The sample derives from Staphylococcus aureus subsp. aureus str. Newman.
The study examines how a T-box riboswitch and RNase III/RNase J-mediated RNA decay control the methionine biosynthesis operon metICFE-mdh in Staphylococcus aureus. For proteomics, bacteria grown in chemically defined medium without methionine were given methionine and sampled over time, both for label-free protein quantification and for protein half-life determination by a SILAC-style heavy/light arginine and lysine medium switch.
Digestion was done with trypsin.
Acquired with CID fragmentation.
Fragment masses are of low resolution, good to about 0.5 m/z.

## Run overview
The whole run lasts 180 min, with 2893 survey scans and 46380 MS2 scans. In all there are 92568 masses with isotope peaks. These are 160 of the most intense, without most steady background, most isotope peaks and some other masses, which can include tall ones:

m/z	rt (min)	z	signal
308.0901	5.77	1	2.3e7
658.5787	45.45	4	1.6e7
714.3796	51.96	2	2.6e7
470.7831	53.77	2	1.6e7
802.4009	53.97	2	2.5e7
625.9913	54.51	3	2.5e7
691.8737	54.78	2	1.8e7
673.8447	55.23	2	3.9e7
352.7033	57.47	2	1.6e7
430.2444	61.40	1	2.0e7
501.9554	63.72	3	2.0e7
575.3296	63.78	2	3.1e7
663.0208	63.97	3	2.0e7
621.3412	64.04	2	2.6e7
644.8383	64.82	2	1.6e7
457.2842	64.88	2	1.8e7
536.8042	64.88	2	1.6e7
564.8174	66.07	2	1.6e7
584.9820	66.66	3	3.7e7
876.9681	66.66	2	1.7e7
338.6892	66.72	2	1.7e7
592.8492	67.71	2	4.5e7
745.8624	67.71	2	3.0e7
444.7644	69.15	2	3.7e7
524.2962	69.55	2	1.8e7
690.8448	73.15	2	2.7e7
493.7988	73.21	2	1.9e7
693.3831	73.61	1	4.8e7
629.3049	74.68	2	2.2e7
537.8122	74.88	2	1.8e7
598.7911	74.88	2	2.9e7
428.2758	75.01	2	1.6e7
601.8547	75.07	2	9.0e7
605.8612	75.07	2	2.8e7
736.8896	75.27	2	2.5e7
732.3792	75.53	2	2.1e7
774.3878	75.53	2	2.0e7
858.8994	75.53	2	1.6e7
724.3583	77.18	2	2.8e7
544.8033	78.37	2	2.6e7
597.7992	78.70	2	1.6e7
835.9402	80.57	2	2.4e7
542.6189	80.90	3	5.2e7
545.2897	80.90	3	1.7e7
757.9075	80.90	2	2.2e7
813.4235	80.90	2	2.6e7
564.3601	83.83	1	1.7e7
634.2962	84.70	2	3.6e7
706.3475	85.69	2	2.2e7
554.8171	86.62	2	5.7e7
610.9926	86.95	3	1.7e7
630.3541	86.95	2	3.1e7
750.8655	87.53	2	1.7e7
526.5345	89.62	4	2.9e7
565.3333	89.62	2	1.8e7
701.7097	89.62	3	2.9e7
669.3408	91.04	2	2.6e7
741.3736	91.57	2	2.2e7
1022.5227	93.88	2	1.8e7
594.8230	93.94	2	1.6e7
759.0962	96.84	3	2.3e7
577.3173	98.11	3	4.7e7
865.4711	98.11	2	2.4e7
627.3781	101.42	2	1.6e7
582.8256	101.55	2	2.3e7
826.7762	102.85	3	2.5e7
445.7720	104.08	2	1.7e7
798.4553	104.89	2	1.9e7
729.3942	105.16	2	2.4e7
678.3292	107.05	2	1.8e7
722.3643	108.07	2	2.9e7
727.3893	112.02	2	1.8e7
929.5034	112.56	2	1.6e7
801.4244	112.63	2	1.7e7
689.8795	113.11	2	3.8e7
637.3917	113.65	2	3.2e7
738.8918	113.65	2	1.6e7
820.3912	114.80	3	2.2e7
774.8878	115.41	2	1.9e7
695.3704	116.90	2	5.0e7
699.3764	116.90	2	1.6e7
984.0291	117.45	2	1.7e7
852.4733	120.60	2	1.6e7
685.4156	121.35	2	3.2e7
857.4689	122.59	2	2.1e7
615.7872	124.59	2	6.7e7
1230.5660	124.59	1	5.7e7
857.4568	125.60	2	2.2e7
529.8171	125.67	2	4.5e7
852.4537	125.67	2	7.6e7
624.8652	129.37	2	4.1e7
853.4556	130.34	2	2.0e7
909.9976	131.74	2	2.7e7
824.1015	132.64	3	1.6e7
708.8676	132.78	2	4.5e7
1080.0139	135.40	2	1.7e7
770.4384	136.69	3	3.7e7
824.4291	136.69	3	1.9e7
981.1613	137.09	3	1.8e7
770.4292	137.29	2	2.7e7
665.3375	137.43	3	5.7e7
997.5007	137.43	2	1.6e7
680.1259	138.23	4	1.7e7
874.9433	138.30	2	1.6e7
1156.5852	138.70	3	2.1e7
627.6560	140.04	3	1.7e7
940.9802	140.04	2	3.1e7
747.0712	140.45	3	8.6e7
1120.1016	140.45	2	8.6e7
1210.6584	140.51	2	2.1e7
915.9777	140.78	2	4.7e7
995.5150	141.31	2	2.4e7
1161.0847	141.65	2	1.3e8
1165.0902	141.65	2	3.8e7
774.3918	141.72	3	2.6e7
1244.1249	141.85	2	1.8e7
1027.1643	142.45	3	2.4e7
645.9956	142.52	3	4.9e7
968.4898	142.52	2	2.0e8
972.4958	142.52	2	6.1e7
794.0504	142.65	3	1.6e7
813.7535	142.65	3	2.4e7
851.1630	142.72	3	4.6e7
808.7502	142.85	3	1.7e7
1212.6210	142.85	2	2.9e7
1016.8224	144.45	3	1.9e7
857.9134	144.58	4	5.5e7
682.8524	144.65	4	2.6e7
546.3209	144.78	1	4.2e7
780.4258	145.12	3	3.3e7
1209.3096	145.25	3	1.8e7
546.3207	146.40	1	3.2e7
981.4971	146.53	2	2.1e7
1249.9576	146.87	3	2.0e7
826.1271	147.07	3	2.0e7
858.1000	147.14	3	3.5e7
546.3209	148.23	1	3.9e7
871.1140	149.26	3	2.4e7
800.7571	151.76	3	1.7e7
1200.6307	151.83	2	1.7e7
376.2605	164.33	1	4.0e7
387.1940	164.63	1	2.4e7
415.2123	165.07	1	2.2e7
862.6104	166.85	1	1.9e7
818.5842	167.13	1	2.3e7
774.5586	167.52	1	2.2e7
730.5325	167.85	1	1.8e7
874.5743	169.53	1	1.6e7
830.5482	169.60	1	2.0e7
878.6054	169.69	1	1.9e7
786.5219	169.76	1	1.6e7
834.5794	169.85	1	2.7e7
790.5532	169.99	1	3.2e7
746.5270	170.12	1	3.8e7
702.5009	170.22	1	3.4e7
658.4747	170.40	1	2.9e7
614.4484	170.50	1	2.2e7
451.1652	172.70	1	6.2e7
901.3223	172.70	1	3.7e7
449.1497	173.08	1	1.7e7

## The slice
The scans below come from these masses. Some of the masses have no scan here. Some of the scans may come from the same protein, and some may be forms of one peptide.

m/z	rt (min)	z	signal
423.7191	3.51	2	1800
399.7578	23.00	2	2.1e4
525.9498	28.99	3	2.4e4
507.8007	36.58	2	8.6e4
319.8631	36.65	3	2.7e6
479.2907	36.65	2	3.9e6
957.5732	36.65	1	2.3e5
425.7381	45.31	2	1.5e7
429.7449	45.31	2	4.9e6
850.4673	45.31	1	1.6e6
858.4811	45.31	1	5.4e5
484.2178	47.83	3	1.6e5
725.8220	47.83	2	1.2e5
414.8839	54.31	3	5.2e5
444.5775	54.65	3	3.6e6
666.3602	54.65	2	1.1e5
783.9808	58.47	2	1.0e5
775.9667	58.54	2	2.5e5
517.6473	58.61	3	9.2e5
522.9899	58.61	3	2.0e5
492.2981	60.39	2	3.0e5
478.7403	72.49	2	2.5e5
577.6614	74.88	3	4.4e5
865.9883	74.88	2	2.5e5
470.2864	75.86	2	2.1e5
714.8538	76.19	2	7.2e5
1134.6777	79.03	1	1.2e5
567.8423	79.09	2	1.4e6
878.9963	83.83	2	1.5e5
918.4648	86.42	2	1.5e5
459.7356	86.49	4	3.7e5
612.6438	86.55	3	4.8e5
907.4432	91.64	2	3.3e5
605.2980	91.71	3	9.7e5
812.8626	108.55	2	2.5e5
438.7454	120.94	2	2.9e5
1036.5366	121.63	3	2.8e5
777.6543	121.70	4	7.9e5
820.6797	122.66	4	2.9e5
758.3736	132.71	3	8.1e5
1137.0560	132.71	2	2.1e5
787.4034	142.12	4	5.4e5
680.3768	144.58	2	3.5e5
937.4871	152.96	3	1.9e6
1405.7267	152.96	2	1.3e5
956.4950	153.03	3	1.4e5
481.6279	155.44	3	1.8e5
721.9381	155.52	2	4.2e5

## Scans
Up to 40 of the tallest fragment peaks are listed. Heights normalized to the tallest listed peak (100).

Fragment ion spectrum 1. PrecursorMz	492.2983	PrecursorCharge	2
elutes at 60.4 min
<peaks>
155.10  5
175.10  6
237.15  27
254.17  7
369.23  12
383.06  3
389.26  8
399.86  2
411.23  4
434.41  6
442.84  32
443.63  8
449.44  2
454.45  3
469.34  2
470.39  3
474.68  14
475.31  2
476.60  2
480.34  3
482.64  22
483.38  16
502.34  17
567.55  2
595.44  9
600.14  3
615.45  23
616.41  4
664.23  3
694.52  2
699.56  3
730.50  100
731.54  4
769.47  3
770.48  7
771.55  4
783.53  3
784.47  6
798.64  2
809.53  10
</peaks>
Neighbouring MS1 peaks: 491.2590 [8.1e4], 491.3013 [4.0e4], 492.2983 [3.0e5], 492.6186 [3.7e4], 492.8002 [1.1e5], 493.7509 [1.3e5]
Call: none found

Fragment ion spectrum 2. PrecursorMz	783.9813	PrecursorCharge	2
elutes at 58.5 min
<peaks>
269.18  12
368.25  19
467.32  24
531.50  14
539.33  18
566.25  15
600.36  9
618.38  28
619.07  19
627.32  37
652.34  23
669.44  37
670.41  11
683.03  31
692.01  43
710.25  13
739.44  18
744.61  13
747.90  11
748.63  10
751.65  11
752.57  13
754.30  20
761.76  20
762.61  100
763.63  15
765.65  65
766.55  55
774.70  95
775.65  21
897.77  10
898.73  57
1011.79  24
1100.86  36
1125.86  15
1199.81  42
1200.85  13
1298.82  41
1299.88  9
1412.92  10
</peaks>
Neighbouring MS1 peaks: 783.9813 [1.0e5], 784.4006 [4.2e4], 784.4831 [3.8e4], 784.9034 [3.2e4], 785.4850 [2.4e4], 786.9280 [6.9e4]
Call: ALEQNLK(+8.01)PVVVVNK(+8.01) (secure)
What each peak is:
mz,ion
269.18,y2
368.25,y3
467.32,y4
762.61,y7
898.73,y8
1011.79,y9
1125.86,y10
627.32,y11++
692.01,y12++
748.63,y13++
669.44,b6
1100.86,b10
1199.81,b11
1298.82,b12
1412.92,b13
744.61,y7-H2O
683.03,y12-H2O++
539.33,b5-NH3
652.34,b6-NH3
774.70,precursor-H2O++
670.41,b6 13C
763.63,y7 13C
1200.85,b11 13C
1299.88,b12 13C

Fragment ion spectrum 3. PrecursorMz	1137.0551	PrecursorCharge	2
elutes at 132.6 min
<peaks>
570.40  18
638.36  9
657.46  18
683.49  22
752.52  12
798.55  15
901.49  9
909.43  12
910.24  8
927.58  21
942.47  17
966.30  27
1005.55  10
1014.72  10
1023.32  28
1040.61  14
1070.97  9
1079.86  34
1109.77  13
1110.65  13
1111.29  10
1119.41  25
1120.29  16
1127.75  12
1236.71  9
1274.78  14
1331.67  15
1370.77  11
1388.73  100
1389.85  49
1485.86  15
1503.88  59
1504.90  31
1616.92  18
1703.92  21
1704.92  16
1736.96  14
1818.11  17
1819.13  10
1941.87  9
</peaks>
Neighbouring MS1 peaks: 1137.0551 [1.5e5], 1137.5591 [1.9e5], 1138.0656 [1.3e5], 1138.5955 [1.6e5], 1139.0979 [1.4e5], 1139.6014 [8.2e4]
Call: DININSIDGGFSLEDLTHQGK (secure)
What each peak is:
mz,ion
683.49,y6
798.55,y7
927.58,y8
1040.61,y9
1127.75,y10
1274.78,y11
1331.67,y12
1388.73,y13
1503.88,y14
1616.92,y15
1818.11,y17
966.30,y18++
1023.32,y19++
1079.86,y20++
657.46,b6
942.47,b9
1370.77,y13-H2O
1485.86,y14-H2O
752.52,b7-H2O
570.40,b5 or y5
1703.92,y16 or b16
1389.85,y13 13C
1504.90,y14 13C
1819.13,y17 13C

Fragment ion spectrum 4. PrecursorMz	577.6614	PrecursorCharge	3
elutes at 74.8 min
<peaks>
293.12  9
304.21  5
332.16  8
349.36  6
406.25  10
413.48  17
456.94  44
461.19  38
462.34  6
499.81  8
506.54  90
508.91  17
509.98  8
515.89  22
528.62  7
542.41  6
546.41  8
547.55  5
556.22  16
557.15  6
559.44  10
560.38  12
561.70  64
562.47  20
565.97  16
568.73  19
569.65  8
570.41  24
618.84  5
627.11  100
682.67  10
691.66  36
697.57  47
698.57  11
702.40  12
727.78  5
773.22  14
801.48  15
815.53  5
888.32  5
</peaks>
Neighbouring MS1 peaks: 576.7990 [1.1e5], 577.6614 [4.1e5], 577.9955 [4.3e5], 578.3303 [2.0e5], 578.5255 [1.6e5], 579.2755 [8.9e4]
Call: EGYELQVSKPQVIIK (secure)
What each peak is:
mz,ion
697.57,y6
349.36,y6++
413.48,y7++
456.94,y8++
506.54,y9++
570.41,y10++
627.11,y11++
691.66,y12++
773.22,y13++
515.89,y13+++
801.48,y14++
682.67,y12-H2O++
702.40,b6-H2O
888.32,b8-H2O
508.91,b9-H2O++
461.19,b4-H2O or y12+++
698.57,y6 13C

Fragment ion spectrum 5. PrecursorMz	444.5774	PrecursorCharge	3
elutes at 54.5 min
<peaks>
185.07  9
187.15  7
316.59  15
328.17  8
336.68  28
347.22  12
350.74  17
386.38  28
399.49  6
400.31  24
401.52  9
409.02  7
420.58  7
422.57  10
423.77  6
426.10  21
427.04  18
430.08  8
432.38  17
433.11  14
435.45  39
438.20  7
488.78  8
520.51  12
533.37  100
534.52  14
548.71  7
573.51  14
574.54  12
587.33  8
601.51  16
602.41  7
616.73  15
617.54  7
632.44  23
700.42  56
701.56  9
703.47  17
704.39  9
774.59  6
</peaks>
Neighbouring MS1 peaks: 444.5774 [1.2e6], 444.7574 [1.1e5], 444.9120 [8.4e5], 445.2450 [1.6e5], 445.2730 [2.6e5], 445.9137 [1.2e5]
Call: VSREDIVSVAEK (secure)
What each peak is:
mz,ion
347.22,y3
533.37,y5
632.44,y6
316.59,y6++
573.51,y10++
616.73,y11++
187.15,b2
587.33,b5
700.42,b6
350.74,b6++
400.31,b7++
534.52,y5 13C
701.56,b6 13C

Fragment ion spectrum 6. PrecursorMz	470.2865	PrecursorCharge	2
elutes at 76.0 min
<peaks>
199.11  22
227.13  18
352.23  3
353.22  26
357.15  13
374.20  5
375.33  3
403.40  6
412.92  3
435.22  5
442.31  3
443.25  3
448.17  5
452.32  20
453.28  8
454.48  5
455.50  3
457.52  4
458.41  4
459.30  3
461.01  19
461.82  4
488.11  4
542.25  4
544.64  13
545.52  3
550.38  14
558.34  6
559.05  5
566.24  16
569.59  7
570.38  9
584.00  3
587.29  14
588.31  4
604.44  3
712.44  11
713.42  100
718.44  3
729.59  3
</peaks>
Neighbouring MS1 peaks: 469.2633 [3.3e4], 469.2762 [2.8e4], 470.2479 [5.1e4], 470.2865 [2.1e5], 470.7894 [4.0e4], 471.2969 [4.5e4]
Call: LIFNVPAR(+10.01) (secure)
What each peak is:
mz,ion
353.22,y3
452.32,y4
566.24,y5
713.42,y6
227.13,b2
374.20,b3
587.29,b5
435.22,y4-NH3
570.38,b5-NH3
199.11,a2
357.15,y6++ or b3-NH3
461.01,precursor-H2O++
453.28,y4 13C
588.31,b5 13C

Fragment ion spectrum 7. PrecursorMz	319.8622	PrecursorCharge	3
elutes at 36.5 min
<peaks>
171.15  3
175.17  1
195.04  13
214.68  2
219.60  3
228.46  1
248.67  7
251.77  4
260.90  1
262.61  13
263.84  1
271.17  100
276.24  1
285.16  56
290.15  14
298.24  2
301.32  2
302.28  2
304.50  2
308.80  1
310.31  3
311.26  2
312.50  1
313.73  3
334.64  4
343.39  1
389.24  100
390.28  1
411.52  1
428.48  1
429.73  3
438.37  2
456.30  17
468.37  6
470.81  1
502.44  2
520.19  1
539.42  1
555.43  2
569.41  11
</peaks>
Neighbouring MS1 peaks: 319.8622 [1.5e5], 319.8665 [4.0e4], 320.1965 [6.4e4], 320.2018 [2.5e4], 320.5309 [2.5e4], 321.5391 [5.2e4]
Call: VKDIIVDR (secure)
What each peak is:
mz,ion
290.15,y2
389.24,y3
195.04,y3++
251.77,y4++
429.73,y7++
456.30,b4
569.41,b5
285.16,b5++
334.64,b6++
390.28,y3 13C

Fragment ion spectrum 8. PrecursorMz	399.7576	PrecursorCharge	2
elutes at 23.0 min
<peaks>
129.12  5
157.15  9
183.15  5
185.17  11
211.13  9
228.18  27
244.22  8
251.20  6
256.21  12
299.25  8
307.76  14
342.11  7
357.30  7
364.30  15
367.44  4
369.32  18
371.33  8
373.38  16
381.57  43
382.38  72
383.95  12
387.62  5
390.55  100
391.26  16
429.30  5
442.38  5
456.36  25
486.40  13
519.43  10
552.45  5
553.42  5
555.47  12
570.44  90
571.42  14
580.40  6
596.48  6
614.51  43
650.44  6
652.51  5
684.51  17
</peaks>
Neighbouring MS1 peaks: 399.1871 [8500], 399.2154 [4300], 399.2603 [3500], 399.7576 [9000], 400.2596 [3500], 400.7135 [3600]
Call: ALKELPK (secure)
What each peak is:
mz,ion
244.22,y2
357.30,y3
486.40,y4
614.51,y5
307.76,y5++
364.30,y6++
185.17,b2
442.38,b4
555.47,b5
652.51,b6
129.12,y1-H2O
596.48,y5-H2O
157.15,a2
390.55,precursor-H2O++

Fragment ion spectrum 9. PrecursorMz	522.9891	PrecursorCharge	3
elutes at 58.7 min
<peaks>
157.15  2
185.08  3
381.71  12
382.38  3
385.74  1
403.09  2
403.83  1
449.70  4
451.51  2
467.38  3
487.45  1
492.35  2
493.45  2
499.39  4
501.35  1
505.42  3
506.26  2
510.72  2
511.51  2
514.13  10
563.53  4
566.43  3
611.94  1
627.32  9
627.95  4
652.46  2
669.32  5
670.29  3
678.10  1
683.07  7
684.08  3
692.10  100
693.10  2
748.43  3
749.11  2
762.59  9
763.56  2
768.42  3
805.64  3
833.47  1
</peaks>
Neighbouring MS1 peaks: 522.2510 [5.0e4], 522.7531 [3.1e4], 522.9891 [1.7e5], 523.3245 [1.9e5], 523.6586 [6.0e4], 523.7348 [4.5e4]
The same neutral mass as scan 2, in a different charge state and at about the same time. Shared peaks include that scan's b6, y4, y7, y11++, y12++ and y13++.
Call: ALEQNLK(+8.01)PVVVVNK(+8.01) (secure)
What each peak is:
mz,ion
467.38,y4
566.43,y5
762.59,y7
381.71,y7++
563.53,y10++
627.32,y11++
692.10,y12++
748.43,y13++
185.08,b2
669.32,b6
805.64,b7
683.07,y12-H2O++
652.46,b6-NH3
157.15,a2
670.29,b6 13C
763.56,y7 13C

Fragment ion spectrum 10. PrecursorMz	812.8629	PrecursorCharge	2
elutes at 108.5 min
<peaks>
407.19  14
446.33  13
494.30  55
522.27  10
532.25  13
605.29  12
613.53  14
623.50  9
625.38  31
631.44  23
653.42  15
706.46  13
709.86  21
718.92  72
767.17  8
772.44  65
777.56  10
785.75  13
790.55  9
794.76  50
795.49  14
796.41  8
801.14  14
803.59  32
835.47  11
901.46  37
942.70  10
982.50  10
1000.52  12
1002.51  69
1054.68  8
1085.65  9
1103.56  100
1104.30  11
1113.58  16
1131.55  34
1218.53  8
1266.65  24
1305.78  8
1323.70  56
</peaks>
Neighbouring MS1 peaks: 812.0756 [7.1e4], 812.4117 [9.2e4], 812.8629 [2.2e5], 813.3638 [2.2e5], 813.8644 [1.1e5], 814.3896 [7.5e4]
Call: GMIGYTTEFMSMTR (secure)
What each peak is:
mz,ion
407.19,y3
494.30,y4
625.38,y5
772.44,y6
901.46,y7
1002.51,y8
1103.56,y9
1266.65,y10
1323.70,y11
718.92,y12++
522.27,b5
623.50,b6
1000.52,b9
1131.55,b10
1218.53,b11
1305.78,y11-H2O
653.42,y11-H2O++
709.86,y12-H2O++
605.29,b6-H2O
706.46,b7-H2O
835.47,b8-H2O
982.50,b9-H2O
1113.58,b10-H2O
803.59,precursor-H2O++

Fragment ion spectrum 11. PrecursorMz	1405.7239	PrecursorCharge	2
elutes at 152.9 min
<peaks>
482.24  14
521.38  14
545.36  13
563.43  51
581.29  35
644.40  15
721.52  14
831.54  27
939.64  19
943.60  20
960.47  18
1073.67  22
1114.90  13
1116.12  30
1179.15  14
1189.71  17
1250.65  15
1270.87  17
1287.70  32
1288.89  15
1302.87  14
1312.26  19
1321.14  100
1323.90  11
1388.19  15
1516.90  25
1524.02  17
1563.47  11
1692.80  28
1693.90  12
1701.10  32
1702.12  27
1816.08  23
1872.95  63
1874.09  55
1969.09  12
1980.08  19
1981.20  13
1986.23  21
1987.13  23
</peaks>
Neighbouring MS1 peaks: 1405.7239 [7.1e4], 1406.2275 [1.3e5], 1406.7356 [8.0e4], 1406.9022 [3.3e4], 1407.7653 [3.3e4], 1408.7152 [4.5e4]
Call: AVHSSVPFIGDNAIDTLLEFYNLFK (secure)
What each peak is:
mz,ion
521.38,y4
831.54,y6
960.47,y7
1073.67,y8
1287.70,y10
1701.10,y14
1816.08,y15
1872.95,y16
1986.23,y17
1321.14,y23++
482.24,b5
581.29,b6
1524.02,b15
1980.08,b19
943.60,y7-NH3
1270.87,y10-NH3
1969.09,y17-NH3
563.43,b6-H2O
1288.89,y10 13C
1702.12,y14 13C
1874.09,y16 13C
1981.20,b19 13C
1987.13,y17 13C

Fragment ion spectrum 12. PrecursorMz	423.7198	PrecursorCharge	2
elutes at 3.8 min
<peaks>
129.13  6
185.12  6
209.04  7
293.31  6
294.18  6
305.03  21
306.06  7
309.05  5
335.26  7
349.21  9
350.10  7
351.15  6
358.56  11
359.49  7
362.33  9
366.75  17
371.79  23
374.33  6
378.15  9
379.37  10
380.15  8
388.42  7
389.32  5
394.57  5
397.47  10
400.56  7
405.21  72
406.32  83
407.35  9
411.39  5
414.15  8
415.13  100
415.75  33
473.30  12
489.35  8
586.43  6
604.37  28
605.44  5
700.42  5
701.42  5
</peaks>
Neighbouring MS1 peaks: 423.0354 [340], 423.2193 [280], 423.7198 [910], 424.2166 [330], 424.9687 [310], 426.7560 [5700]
Call: NKDDLNK (secure)
What each peak is:
mz,ion
374.33,y3
489.35,y4
604.37,y5
366.75,y6++
473.30,b4
700.42,b6
129.13,y1-H2O
415.13,precursor-H2O++
605.44,y5 13C

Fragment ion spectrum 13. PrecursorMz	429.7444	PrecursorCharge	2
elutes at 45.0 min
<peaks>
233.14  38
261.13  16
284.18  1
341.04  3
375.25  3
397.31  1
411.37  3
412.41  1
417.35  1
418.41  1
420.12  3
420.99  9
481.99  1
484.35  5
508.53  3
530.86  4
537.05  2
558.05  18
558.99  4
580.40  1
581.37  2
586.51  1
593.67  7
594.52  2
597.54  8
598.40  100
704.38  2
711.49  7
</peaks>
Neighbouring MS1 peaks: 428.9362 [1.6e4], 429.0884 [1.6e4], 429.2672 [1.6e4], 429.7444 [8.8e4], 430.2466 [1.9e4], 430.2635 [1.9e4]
Call: FINSLEK(+8.01) (secure)
What each peak is:
mz,ion
284.18,y2
397.31,y3
484.35,y4
598.40,y5
711.49,y6
261.13,b2
375.25,b3
704.38,b6
580.40,y5-H2O
581.37,y5-NH3
233.14,a2
420.99,precursor-H2O++

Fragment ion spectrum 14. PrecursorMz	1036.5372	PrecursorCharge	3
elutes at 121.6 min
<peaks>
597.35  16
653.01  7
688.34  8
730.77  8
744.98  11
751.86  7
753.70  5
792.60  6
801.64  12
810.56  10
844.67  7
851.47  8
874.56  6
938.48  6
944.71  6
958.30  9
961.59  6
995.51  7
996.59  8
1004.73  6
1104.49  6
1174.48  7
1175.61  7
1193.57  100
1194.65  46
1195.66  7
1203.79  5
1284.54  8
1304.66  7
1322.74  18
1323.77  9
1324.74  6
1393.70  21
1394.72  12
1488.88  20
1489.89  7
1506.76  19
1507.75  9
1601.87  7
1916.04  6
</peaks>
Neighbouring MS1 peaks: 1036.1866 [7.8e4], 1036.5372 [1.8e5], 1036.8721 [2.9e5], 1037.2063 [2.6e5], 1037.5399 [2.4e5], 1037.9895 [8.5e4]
Call: LLADKGYLDDVDGLIIAEPTGSGIYYAHK (secure)
What each peak is:
mz,ion
851.47,y7
938.48,y8
995.51,y9
1193.57,y11
1322.74,y12
1393.70,y13
1506.76,y14
810.56,y15++
874.56,b8
1104.49,b10
1203.79,b11
688.34,b13++
1601.87,b15
958.30,b18++
1304.66,y12-H2O
792.60,b15-H2O++
961.59,a9
597.35,y11++ or y17+++
744.98,b14++ or y14-H2O++
801.64,b15++ or y15-H2O++
1488.88,b14 or y28-H2O++
1194.65,y11 13C
1323.77,y12 13C
1394.72,y13 13C
1507.75,y14 13C

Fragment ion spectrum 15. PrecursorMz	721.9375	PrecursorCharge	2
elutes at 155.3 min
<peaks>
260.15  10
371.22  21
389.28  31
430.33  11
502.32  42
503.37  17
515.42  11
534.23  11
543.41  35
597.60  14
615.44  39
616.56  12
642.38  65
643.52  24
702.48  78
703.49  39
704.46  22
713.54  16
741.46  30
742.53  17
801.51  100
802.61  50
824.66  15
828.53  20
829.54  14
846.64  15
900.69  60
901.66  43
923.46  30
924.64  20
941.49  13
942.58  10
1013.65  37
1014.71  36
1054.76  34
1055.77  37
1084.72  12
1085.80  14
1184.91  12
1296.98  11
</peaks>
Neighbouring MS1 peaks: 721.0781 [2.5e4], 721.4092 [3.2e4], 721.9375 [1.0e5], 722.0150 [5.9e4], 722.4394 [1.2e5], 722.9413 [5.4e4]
Call: GGLMALVVSLIELK (secure)
What each peak is:
mz,ion
260.15,y2
389.28,y3
502.32,y4
615.44,y5
702.48,y6
801.51,y7
900.69,y8
1013.65,y9
1084.72,y10
430.33,b5
543.41,b6
642.38,b7
741.46,b8
828.53,b9
941.49,b10
1054.76,b11
371.22,y3-H2O
515.42,a6
503.37,y4 13C
616.56,y5 13C
643.52,b7 13C
703.49,y6 13C
742.53,b8 13C
802.61,y7 13C
829.54,b9 13C
901.66,y8 13C
942.58,b10 13C

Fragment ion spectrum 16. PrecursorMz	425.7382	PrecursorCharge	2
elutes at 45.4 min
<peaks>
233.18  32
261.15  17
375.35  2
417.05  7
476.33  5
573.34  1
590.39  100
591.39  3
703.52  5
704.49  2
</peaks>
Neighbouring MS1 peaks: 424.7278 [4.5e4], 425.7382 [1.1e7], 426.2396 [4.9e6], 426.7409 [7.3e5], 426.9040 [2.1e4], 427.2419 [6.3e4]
Relative to scan 13, this peptide measures about 8.01 Da lighter. Recurring here: scan 13's b2, b3 and b6. Moved by the same mass: that scan's y4 to 476.33, y5 to 590.39, y6 to 703.52.
Call: FINSLEK (probable); M(+15.99)ISKIDK (outside chance)
More than one sequence is compatible with the scan.
What each peak is, taking the likeliest candidate:
mz,ion
476.33,y4
590.39,y5
703.52,y6
261.15,b2
375.35,b3
704.49,b6
573.34,y5-NH3
233.18,a2
417.05,precursor-H2O++
591.39,y5 13C

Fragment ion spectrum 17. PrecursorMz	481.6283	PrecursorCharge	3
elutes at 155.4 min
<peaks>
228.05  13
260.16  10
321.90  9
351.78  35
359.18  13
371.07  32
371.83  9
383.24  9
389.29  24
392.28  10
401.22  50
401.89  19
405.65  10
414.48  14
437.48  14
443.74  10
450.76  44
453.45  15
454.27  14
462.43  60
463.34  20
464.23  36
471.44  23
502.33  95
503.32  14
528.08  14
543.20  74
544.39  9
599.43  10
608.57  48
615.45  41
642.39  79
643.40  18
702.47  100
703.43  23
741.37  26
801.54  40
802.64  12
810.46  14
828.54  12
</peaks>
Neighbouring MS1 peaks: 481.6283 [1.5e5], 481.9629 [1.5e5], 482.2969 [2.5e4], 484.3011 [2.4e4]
The same neutral mass as scan 15, at another charge and at about the same time. The peaks in common include scan 15's b8, b9, y2, y3, y4, y5, y6 and y7.
Call: GGLMALVVSLIELK (secure)
What each peak is:
mz,ion
260.16,y2
389.29,y3
502.33,y4
615.45,y5
702.47,y6
351.78,y6++
801.54,y7
401.22,y7++
450.76,y8++
608.57,y11++
228.05,b3
359.18,b4
642.39,b7
321.90,b7++
741.37,b8
371.07,b8++
828.54,b9
471.44,b10++
528.08,b11++
392.28,y7-H2O++
599.43,y11-H2O++
810.46,b9-H2O
462.43,b10-H2O++
543.20,y10++ or b6
503.32,y4 13C
643.40,b7 13C
703.43,y6 13C
802.64,y7 13C

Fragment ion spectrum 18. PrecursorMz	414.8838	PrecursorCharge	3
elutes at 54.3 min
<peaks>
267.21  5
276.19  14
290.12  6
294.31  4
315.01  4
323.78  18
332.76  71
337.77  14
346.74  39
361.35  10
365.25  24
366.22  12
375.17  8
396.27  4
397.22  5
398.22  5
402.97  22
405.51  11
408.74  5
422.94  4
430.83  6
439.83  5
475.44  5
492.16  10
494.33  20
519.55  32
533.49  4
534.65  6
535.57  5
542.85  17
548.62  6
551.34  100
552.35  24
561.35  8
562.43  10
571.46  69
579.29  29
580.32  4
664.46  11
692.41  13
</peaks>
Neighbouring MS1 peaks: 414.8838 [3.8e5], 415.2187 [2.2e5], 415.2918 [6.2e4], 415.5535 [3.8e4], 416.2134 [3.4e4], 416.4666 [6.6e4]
Call: TGKYELGEAFK (secure)
What each peak is:
mz,ion
294.31,y2
365.25,y3
494.33,y4
551.34,y5
664.46,y6
332.76,y6++
397.22,y7++
542.85,y9++
571.46,y10++
579.29,b5
290.12,b5++
692.41,b6
346.74,b6++
375.17,b7++
439.83,b8++
475.44,b9++
323.78,y6-H2O++
561.35,b5-H2O
337.77,b6-H2O++
276.19,y5++ or y2-H2O
552.35,y5 13C
580.32,b5 13C

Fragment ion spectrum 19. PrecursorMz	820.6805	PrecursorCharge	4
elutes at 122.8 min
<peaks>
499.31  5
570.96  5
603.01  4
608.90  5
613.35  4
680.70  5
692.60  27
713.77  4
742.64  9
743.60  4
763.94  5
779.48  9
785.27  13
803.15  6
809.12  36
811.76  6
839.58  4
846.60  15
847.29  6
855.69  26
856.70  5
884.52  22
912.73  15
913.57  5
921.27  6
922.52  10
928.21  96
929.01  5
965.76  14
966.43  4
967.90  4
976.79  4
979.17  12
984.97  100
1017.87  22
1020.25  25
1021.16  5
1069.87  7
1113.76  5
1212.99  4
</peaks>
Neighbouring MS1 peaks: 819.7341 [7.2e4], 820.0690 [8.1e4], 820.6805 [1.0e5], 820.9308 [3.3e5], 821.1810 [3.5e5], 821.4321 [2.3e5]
Call: DNVGIMILAQSVSQNPNDPHLGHALAVVGNAK (secure)
What each peak is:
mz,ion
692.60,y14++
855.69,y17++
912.73,y18++
976.79,y19++
1020.25,y20++
1069.87,y21++
742.64,y22+++
785.27,y23+++
809.12,y24+++
884.52,y26+++
928.21,y27+++
965.76,y28+++
984.97,y29+++
1017.87,y30+++
499.31,b5
613.35,b6-NH3
846.60,y25+++ or y17-H2O++

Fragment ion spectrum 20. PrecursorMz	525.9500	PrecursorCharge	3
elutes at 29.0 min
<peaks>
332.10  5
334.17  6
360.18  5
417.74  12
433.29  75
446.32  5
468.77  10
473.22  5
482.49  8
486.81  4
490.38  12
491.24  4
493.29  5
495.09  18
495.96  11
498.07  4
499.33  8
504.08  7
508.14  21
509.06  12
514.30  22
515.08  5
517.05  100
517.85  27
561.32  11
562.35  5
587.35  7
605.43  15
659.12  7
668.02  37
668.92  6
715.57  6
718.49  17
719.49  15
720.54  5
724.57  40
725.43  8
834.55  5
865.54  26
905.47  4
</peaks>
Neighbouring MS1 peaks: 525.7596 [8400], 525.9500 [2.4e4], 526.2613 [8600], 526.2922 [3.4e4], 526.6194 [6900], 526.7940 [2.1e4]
Call: KLTEDVNSKDTAVR (uncertain); KITEDVNSKDTAVR (uncertain)
Leucine and isoleucine cannot be told apart here.
What each peak is, taking the likeliest candidate:
mz,ion
446.32,y4
561.32,y5
495.09,y9++
668.02,y12++
724.57,y13++
587.35,b5
508.14,b9++
562.35,y5 13C

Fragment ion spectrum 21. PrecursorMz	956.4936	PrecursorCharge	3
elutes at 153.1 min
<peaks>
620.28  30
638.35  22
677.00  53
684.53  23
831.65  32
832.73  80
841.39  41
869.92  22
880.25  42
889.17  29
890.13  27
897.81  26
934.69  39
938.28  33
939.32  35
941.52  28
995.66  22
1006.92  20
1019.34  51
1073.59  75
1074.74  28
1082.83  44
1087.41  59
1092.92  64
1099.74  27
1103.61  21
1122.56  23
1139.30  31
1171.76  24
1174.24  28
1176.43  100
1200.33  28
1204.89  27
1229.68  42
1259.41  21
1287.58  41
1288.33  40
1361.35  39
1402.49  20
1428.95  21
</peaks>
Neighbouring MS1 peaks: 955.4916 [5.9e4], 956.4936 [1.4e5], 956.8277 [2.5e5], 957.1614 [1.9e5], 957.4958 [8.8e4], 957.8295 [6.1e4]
Call: (+57.02)-AVHSSVPFIGDNAIDTLLEFYNLFK (outside chance); AVH(+57.02)SSVPFIGDNAIDTLLEFYNLFK (outside chance)
The fragments leave the site open.
What each peak is, taking the likeliest candidate:
mz,ion
684.53,y5
831.65,y6
1073.59,y8
638.35,b6
995.66,b9
677.00,b13++
841.39,b16++
897.81,b17++
1019.34,b19++
1092.92,b20++
1174.24,b21++
1361.35,b24++
889.17,b17-H2O++
1287.58,y10 or b23++
1074.74,y8 13C

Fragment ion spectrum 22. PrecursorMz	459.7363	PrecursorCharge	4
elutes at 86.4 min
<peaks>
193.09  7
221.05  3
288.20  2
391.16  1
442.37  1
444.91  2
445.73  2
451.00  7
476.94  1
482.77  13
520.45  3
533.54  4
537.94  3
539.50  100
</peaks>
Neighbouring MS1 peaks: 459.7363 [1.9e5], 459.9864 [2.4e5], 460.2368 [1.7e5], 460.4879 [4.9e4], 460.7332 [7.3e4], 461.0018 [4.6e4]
Call: GYGIINHTFEEFRPR (probable)
What each peak is:
mz,ion
482.77,y11+++
520.45,y12+++
539.50,y13+++
221.05,b2
391.16,b4
193.09,a2

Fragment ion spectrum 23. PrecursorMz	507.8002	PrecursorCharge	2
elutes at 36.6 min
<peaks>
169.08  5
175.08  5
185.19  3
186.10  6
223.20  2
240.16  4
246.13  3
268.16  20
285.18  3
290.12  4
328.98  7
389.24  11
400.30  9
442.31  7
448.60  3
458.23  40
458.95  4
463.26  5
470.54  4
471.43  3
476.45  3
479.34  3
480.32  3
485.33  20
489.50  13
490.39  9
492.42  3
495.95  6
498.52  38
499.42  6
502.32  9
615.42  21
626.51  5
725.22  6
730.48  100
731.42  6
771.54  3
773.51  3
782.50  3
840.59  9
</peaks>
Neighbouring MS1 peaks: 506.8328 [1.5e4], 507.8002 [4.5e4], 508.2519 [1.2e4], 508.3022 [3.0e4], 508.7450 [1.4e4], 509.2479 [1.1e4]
Compared with scan 7, this peptide measures about 57.02 Da heavier. Recurring here: that scan's y2 and y3. Shifted by that mass, divided by the ion's charge: that scan's b5 to 626.51, y7++ to 458.23.
Call: VK(+57.02)DIIVDR (favoured); (+57.02)-VKDIIVDR (outside chance)
The fragments leave the site open.
What each peak is, taking the likeliest candidate:
mz,ion
175.08,y1
290.12,y2
389.24,y3
502.32,y4
615.42,y5
730.48,y6
458.23,y7++
285.18,b2
400.30,b3
626.51,b5
840.59,b7
268.16,b2-NH3
485.33,y4-NH3 or a4
498.52,precursor-H2O++
731.42,y6 13C

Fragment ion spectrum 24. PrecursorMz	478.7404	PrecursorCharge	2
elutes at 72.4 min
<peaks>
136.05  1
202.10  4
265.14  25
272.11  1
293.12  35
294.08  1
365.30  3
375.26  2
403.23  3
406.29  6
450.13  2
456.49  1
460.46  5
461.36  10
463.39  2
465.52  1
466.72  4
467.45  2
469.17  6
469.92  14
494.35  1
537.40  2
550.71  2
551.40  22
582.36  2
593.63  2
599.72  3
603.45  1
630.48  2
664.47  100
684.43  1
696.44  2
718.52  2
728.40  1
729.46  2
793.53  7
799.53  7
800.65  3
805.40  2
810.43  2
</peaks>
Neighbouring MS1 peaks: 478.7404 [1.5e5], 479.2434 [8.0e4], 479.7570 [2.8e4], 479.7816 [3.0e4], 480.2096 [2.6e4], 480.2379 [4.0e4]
Against scan 18, this peptide measures about 286.16 Da lighter. Shared peaks include scan 18's y3, y5 and y6. Moved by the same mass: that scan's b5 to 293.12 (b2 here), b6 to 406.29 (b3 here).
Call: YELGEAFK (secure)
What each peak is:
mz,ion
365.30,y3
551.40,y5
664.47,y6
793.53,y7
293.12,b2
406.29,b3
810.43,b7
265.14,a2
469.92,precursor-H2O++

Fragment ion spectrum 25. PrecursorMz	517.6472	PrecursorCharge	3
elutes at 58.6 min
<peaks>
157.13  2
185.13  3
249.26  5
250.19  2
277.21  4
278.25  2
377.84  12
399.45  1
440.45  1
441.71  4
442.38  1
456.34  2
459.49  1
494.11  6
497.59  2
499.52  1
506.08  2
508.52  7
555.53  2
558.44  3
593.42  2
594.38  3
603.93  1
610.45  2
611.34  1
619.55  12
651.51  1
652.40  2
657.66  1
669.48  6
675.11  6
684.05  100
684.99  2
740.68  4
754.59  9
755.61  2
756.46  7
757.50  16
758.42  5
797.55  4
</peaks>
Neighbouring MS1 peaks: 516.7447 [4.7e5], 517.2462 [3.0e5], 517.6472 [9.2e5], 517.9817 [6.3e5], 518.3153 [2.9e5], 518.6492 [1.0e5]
Compared with scan 9, the neutral mass is about 16.03 Da lighter. The peaks in common include scan 9's b2 and b6. Shifted by that mass, divided by the ion's charge: that scan's y10++ to 555.53, y11++ to 619.55, y12++ to 684.05, y13++ to 740.68.
Call: ALEQNLKPVVVVNK (secure)
What each peak is:
mz,ion
558.44,y5
754.59,y7
377.84,y7++
555.53,y10++
619.55,y11++
684.05,y12++
740.68,y13++
185.13,b2
669.48,b6
797.55,b7
675.11,y12-H2O++
157.13,a2
755.61,y7 13C

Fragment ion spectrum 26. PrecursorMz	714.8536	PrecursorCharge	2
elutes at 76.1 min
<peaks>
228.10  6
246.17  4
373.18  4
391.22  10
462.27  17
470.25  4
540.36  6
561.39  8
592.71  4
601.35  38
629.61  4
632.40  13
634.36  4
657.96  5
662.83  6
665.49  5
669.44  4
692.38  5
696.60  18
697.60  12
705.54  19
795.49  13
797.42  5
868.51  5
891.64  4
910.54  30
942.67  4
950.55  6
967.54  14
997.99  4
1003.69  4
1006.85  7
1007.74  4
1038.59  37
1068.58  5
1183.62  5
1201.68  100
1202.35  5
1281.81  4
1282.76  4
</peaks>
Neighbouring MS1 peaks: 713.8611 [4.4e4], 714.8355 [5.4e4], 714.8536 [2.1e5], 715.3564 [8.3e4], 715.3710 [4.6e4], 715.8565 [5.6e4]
Call: NIYQDYAVTDVK (secure)
What each peak is:
mz,ion
246.17,y2
462.27,y4
561.39,y5
632.40,y6
795.49,y7
910.54,y8
1038.59,y9
1201.68,y10
601.35,y10++
657.96,y11++
391.22,b3
634.36,b5
797.42,b6
868.51,b7
967.54,b8
1068.58,b9
1282.76,b11
373.18,b3-H2O
950.55,b8-NH3

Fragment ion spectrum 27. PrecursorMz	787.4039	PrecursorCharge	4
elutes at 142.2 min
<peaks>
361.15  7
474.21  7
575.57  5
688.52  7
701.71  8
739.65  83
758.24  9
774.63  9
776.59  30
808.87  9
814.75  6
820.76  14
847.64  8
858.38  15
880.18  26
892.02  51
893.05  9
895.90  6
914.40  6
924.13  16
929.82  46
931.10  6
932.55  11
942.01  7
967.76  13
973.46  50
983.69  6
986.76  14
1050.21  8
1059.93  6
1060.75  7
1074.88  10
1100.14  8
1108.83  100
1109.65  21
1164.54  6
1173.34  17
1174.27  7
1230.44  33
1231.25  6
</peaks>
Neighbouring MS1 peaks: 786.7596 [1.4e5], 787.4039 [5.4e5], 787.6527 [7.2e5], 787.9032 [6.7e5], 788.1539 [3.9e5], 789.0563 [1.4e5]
Call: TQMITLNEPFNVDELLETIKEHQFTR (secure)
What each peak is:
mz,ion
758.24,y12++
880.18,y14++
986.76,y16++
1059.93,y17++
1108.83,y18++
739.65,y18+++
1173.34,y19++
820.76,y20+++
858.38,y21+++
892.02,y22+++
973.46,y24+++
361.15,b3
474.21,b4
914.40,b8-NH3
1230.44,y20++ or b21++

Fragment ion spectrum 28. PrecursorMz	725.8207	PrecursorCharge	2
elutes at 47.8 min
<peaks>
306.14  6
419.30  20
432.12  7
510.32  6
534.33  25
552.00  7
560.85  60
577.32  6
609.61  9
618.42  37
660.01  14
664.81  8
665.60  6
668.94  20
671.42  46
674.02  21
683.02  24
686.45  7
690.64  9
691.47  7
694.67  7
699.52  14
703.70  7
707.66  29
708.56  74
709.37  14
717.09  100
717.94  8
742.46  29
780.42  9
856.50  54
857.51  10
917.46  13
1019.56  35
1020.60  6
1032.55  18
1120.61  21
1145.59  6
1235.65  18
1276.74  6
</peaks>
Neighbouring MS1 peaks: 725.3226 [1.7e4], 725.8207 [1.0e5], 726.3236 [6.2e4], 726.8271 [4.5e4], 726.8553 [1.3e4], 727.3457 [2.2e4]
Call: NTDTYNAHDIMR (secure)
What each peak is:
mz,ion
306.14,y2
419.30,y3
534.33,y4
671.42,y5
742.46,y6
856.50,y7
1019.56,y8
510.32,y8++
1120.61,y9
560.85,y9++
1235.65,y10
618.42,y10++
668.94,y11++
432.12,b4
709.37,b6
780.42,b7
917.46,b8
1032.55,b9
1145.59,b10
1276.74,b11
552.00,y9-H2O++
660.01,y11-H2O++
577.32,b5-H2O
717.09,precursor-H2O++
857.51,y7 13C
1020.60,y8 13C

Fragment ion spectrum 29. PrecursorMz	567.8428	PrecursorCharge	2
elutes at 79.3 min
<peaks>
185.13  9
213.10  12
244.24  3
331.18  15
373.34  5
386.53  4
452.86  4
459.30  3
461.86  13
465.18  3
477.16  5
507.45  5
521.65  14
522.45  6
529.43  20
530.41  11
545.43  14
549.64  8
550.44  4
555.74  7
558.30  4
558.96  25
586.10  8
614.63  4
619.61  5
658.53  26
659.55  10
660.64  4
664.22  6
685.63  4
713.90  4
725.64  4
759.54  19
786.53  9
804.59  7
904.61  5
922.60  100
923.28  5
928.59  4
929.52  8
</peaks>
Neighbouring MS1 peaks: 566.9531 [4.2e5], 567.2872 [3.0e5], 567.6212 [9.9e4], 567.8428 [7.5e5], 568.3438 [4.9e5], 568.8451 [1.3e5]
Call: IVYTLTLSPK (secure)
What each peak is:
mz,ion
244.24,y2
331.18,y3
545.43,y5
658.53,y6
759.54,y7
922.60,y8
461.86,y8++
213.10,b2
804.59,b7
904.61,y8-H2O
459.30,b4-H2O
786.53,b7-H2O
185.13,a2
558.96,precursor-H2O++
659.55,y6 13C

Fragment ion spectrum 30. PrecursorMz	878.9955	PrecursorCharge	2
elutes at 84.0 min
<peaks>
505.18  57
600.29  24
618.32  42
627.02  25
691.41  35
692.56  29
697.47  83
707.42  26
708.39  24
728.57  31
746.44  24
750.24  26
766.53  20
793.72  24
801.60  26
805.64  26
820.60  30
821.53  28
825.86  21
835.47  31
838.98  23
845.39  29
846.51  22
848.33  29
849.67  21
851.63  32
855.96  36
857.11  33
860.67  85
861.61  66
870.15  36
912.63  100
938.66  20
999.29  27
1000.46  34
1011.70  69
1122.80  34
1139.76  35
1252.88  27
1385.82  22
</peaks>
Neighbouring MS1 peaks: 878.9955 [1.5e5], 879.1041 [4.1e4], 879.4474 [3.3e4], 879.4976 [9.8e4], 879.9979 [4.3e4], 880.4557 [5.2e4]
Relative to scan 4, the neutral mass is about 26.01 Da heavier. Shared peaks include that scan's y6, y11++, y12++ and y14++.
Call: (+26.02)-EGYELQVSKPQVIIK (probable)
What each peak is:
mz,ion
697.47,y6
912.63,y8
1011.70,y9
1139.76,y10
1252.88,y11
627.02,y11++
691.41,y12++
801.60,y14++
505.18,b4
618.32,b5
746.44,b6
845.39,b7
600.29,b5-H2O
870.15,precursor-H2O++

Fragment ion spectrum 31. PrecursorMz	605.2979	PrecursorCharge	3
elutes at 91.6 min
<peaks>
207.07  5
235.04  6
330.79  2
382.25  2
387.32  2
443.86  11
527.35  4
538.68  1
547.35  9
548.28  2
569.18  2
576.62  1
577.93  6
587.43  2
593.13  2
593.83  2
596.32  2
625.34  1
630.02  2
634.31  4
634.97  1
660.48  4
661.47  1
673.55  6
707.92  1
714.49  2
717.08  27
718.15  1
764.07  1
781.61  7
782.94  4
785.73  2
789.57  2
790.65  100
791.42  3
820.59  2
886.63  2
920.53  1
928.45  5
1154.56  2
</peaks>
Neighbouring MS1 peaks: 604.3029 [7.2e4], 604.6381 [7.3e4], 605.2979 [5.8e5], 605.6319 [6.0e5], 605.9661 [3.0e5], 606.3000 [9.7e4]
Call: SFFSSKEDPELC(+57.02)VLR (secure)
What each peak is:
mz,ion
547.35,y4
660.48,y5
886.63,y7
443.86,y7++
673.55,y11++
717.08,y12++
790.65,y13++
527.35,y13+++
382.25,b3
928.45,b8
1154.56,b10
577.93,b10++
634.31,b11++
781.61,y13-H2O++
207.07,a2
548.28,y4 13C
661.47,y5 13C

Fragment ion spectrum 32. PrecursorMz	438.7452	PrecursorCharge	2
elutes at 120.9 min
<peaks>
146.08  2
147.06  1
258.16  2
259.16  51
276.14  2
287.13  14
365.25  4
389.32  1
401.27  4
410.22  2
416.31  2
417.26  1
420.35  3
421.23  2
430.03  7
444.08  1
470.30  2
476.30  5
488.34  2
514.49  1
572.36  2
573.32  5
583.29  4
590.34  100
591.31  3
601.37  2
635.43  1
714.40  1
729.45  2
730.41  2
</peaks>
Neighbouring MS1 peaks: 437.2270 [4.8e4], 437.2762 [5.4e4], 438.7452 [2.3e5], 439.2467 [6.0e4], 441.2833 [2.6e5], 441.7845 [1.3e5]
Call: unidentified

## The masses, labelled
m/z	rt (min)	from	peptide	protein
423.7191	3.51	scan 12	NKDDLNK	sspB
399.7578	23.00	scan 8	ALKELPK	aur
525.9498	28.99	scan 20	KLTEDVNSKDTAVR (I or L uncertain)	Uncharacterized protein (A0A0H3KFP6)
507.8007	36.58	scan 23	VK(+57.02)DIIVDR (site uncertain)	acpP
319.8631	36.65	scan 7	VKDIIVDR	acpP
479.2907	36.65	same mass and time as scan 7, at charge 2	VKDIIVDR	acpP
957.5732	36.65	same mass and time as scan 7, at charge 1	VKDIIVDR	acpP
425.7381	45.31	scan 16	FINSLEK	acpP
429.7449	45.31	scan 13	FINSLEK(+8.01)	acpP
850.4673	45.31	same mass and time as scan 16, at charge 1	FINSLEK	acpP
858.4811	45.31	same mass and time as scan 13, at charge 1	FINSLEK(+8.01)	acpP
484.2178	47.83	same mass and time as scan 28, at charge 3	NTDTYNAHDIMR	sspB
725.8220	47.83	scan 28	NTDTYNAHDIMR	sspB
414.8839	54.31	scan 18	TGKYELGEAFK	sspB
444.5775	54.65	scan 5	VSREDIVSVAEK	Uncharacterized protein (A0A0H3KCG1)
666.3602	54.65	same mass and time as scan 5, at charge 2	VSREDIVSVAEK	Uncharacterized protein (A0A0H3KCG1)
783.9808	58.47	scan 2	ALEQNLK(+8.01)PVVVVNK(+8.01)	bipA
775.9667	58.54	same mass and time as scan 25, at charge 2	ALEQNLKPVVVVNK	bipA
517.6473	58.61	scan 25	ALEQNLKPVVVVNK	bipA
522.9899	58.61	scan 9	ALEQNLK(+8.01)PVVVVNK(+8.01)	bipA
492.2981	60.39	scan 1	not assigned	-
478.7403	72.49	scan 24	YELGEAFK	sspB
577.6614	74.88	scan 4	EGYELQVSKPQVIIK	bipA
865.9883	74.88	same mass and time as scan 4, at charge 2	EGYELQVSKPQVIIK	bipA
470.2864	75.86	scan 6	LIFNVPAR(+10.01)	bipA
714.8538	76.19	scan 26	NIYQDYAVTDVK	aur
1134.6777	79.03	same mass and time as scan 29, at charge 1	IVYTLTLSPK	sspB
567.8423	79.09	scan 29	IVYTLTLSPK	sspB
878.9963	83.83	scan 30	(+26.02)-EGYELQVSKPQVIIK	bipA
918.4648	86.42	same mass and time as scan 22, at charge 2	GYGIINHTFEEFRPR	bipA
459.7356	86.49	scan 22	GYGIINHTFEEFRPR	bipA
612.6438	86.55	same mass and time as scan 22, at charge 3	GYGIINHTFEEFRPR	bipA
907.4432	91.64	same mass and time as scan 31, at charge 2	SFFSSKEDPELC(+57.02)VLR	Pyridoxamine 5'-phosphate oxidase N-terminal domain-containing protein (A0A0H3KET0)
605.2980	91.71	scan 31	SFFSSKEDPELC(+57.02)VLR	Pyridoxamine 5'-phosphate oxidase N-terminal domain-containing protein (A0A0H3KET0)
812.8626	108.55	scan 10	GMIGYTTEFMSMTR	bipA
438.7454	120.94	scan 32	not assigned	-
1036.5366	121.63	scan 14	LLADKGYLDDVDGLIIAEPTGSGIYYAHK	Probable succinyl-diaminopimelate desuccinylase (A0A0H3K9H0)
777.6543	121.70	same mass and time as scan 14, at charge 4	LLADKGYLDDVDGLIIAEPTGSGIYYAHK	Probable succinyl-diaminopimelate desuccinylase (A0A0H3K9H0)
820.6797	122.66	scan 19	DNVGIMILAQSVSQNPNDPHLGHALAVVGNAK	sspB
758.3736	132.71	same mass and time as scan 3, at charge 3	DININSIDGGFSLEDLTHQGK	aur
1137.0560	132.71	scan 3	DININSIDGGFSLEDLTHQGK	aur
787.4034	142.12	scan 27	TQMITLNEPFNVDELLETIKEHQFTR	Uncharacterized protein (A0A0H3KBG1)
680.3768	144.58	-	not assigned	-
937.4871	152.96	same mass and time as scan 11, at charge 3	AVHSSVPFIGDNAIDTLLEFYNLFK	Probable succinyl-diaminopimelate desuccinylase (A0A0H3K9H0)
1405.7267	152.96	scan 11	AVHSSVPFIGDNAIDTLLEFYNLFK	Probable succinyl-diaminopimelate desuccinylase (A0A0H3K9H0)
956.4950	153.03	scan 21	(+57.02)-AVHSSVPFIGDNAIDTLLEFYNLFK (only a guess)	Probable succinyl-diaminopimelate desuccinylase (A0A0H3K9H0), if the peptide is right
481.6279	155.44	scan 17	GGLMALVVSLIELK	Probable succinyl-diaminopimelate desuccinylase (A0A0H3K9H0)
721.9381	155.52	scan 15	GGLMALVVSLIELK	Probable succinyl-diaminopimelate desuccinylase (A0A0H3K9H0)

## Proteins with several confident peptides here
- Scans 2, 4, 6, 9, 10, 22, 25 and 30: 5 peptides of Large ribosomal subunit assembly factor BipA (bipA, A0A0H3KC48). These scans cover residues 119-132, 379-393 and 442-478 of its 615 residues.
- Scans 3, 8 and 26: 3 peptides of Neutral metalloproteinase (aur, A0A0H3KFC0). These scans cover residues 52-58, 64-75 and 224-244 of its 509 residues.
- Scans 7, 13, 16 and 23: 2 peptides of Acyl carrier protein (acpP, A6QGD2). These scans cover residues 7-14 and 71-77 of its 77 residues.
- Scans 11, 14, 15 and 17: 3 peptides of Probable succinyl-diaminopimelate desuccinylase (NWMN_1929, A0A0H3K9H0). These scans cover residues 129-142, 169-197 and 210-234 of its 428 residues. Scan 21 may belong here too.
- Scans 12, 18, 19, 24, 28 and 29: 6 peptides of Staphopain B (sspB, Q99V46). These scans cover residues 79-89, 111-127, 257-268 and 318-349 of its 393 residues.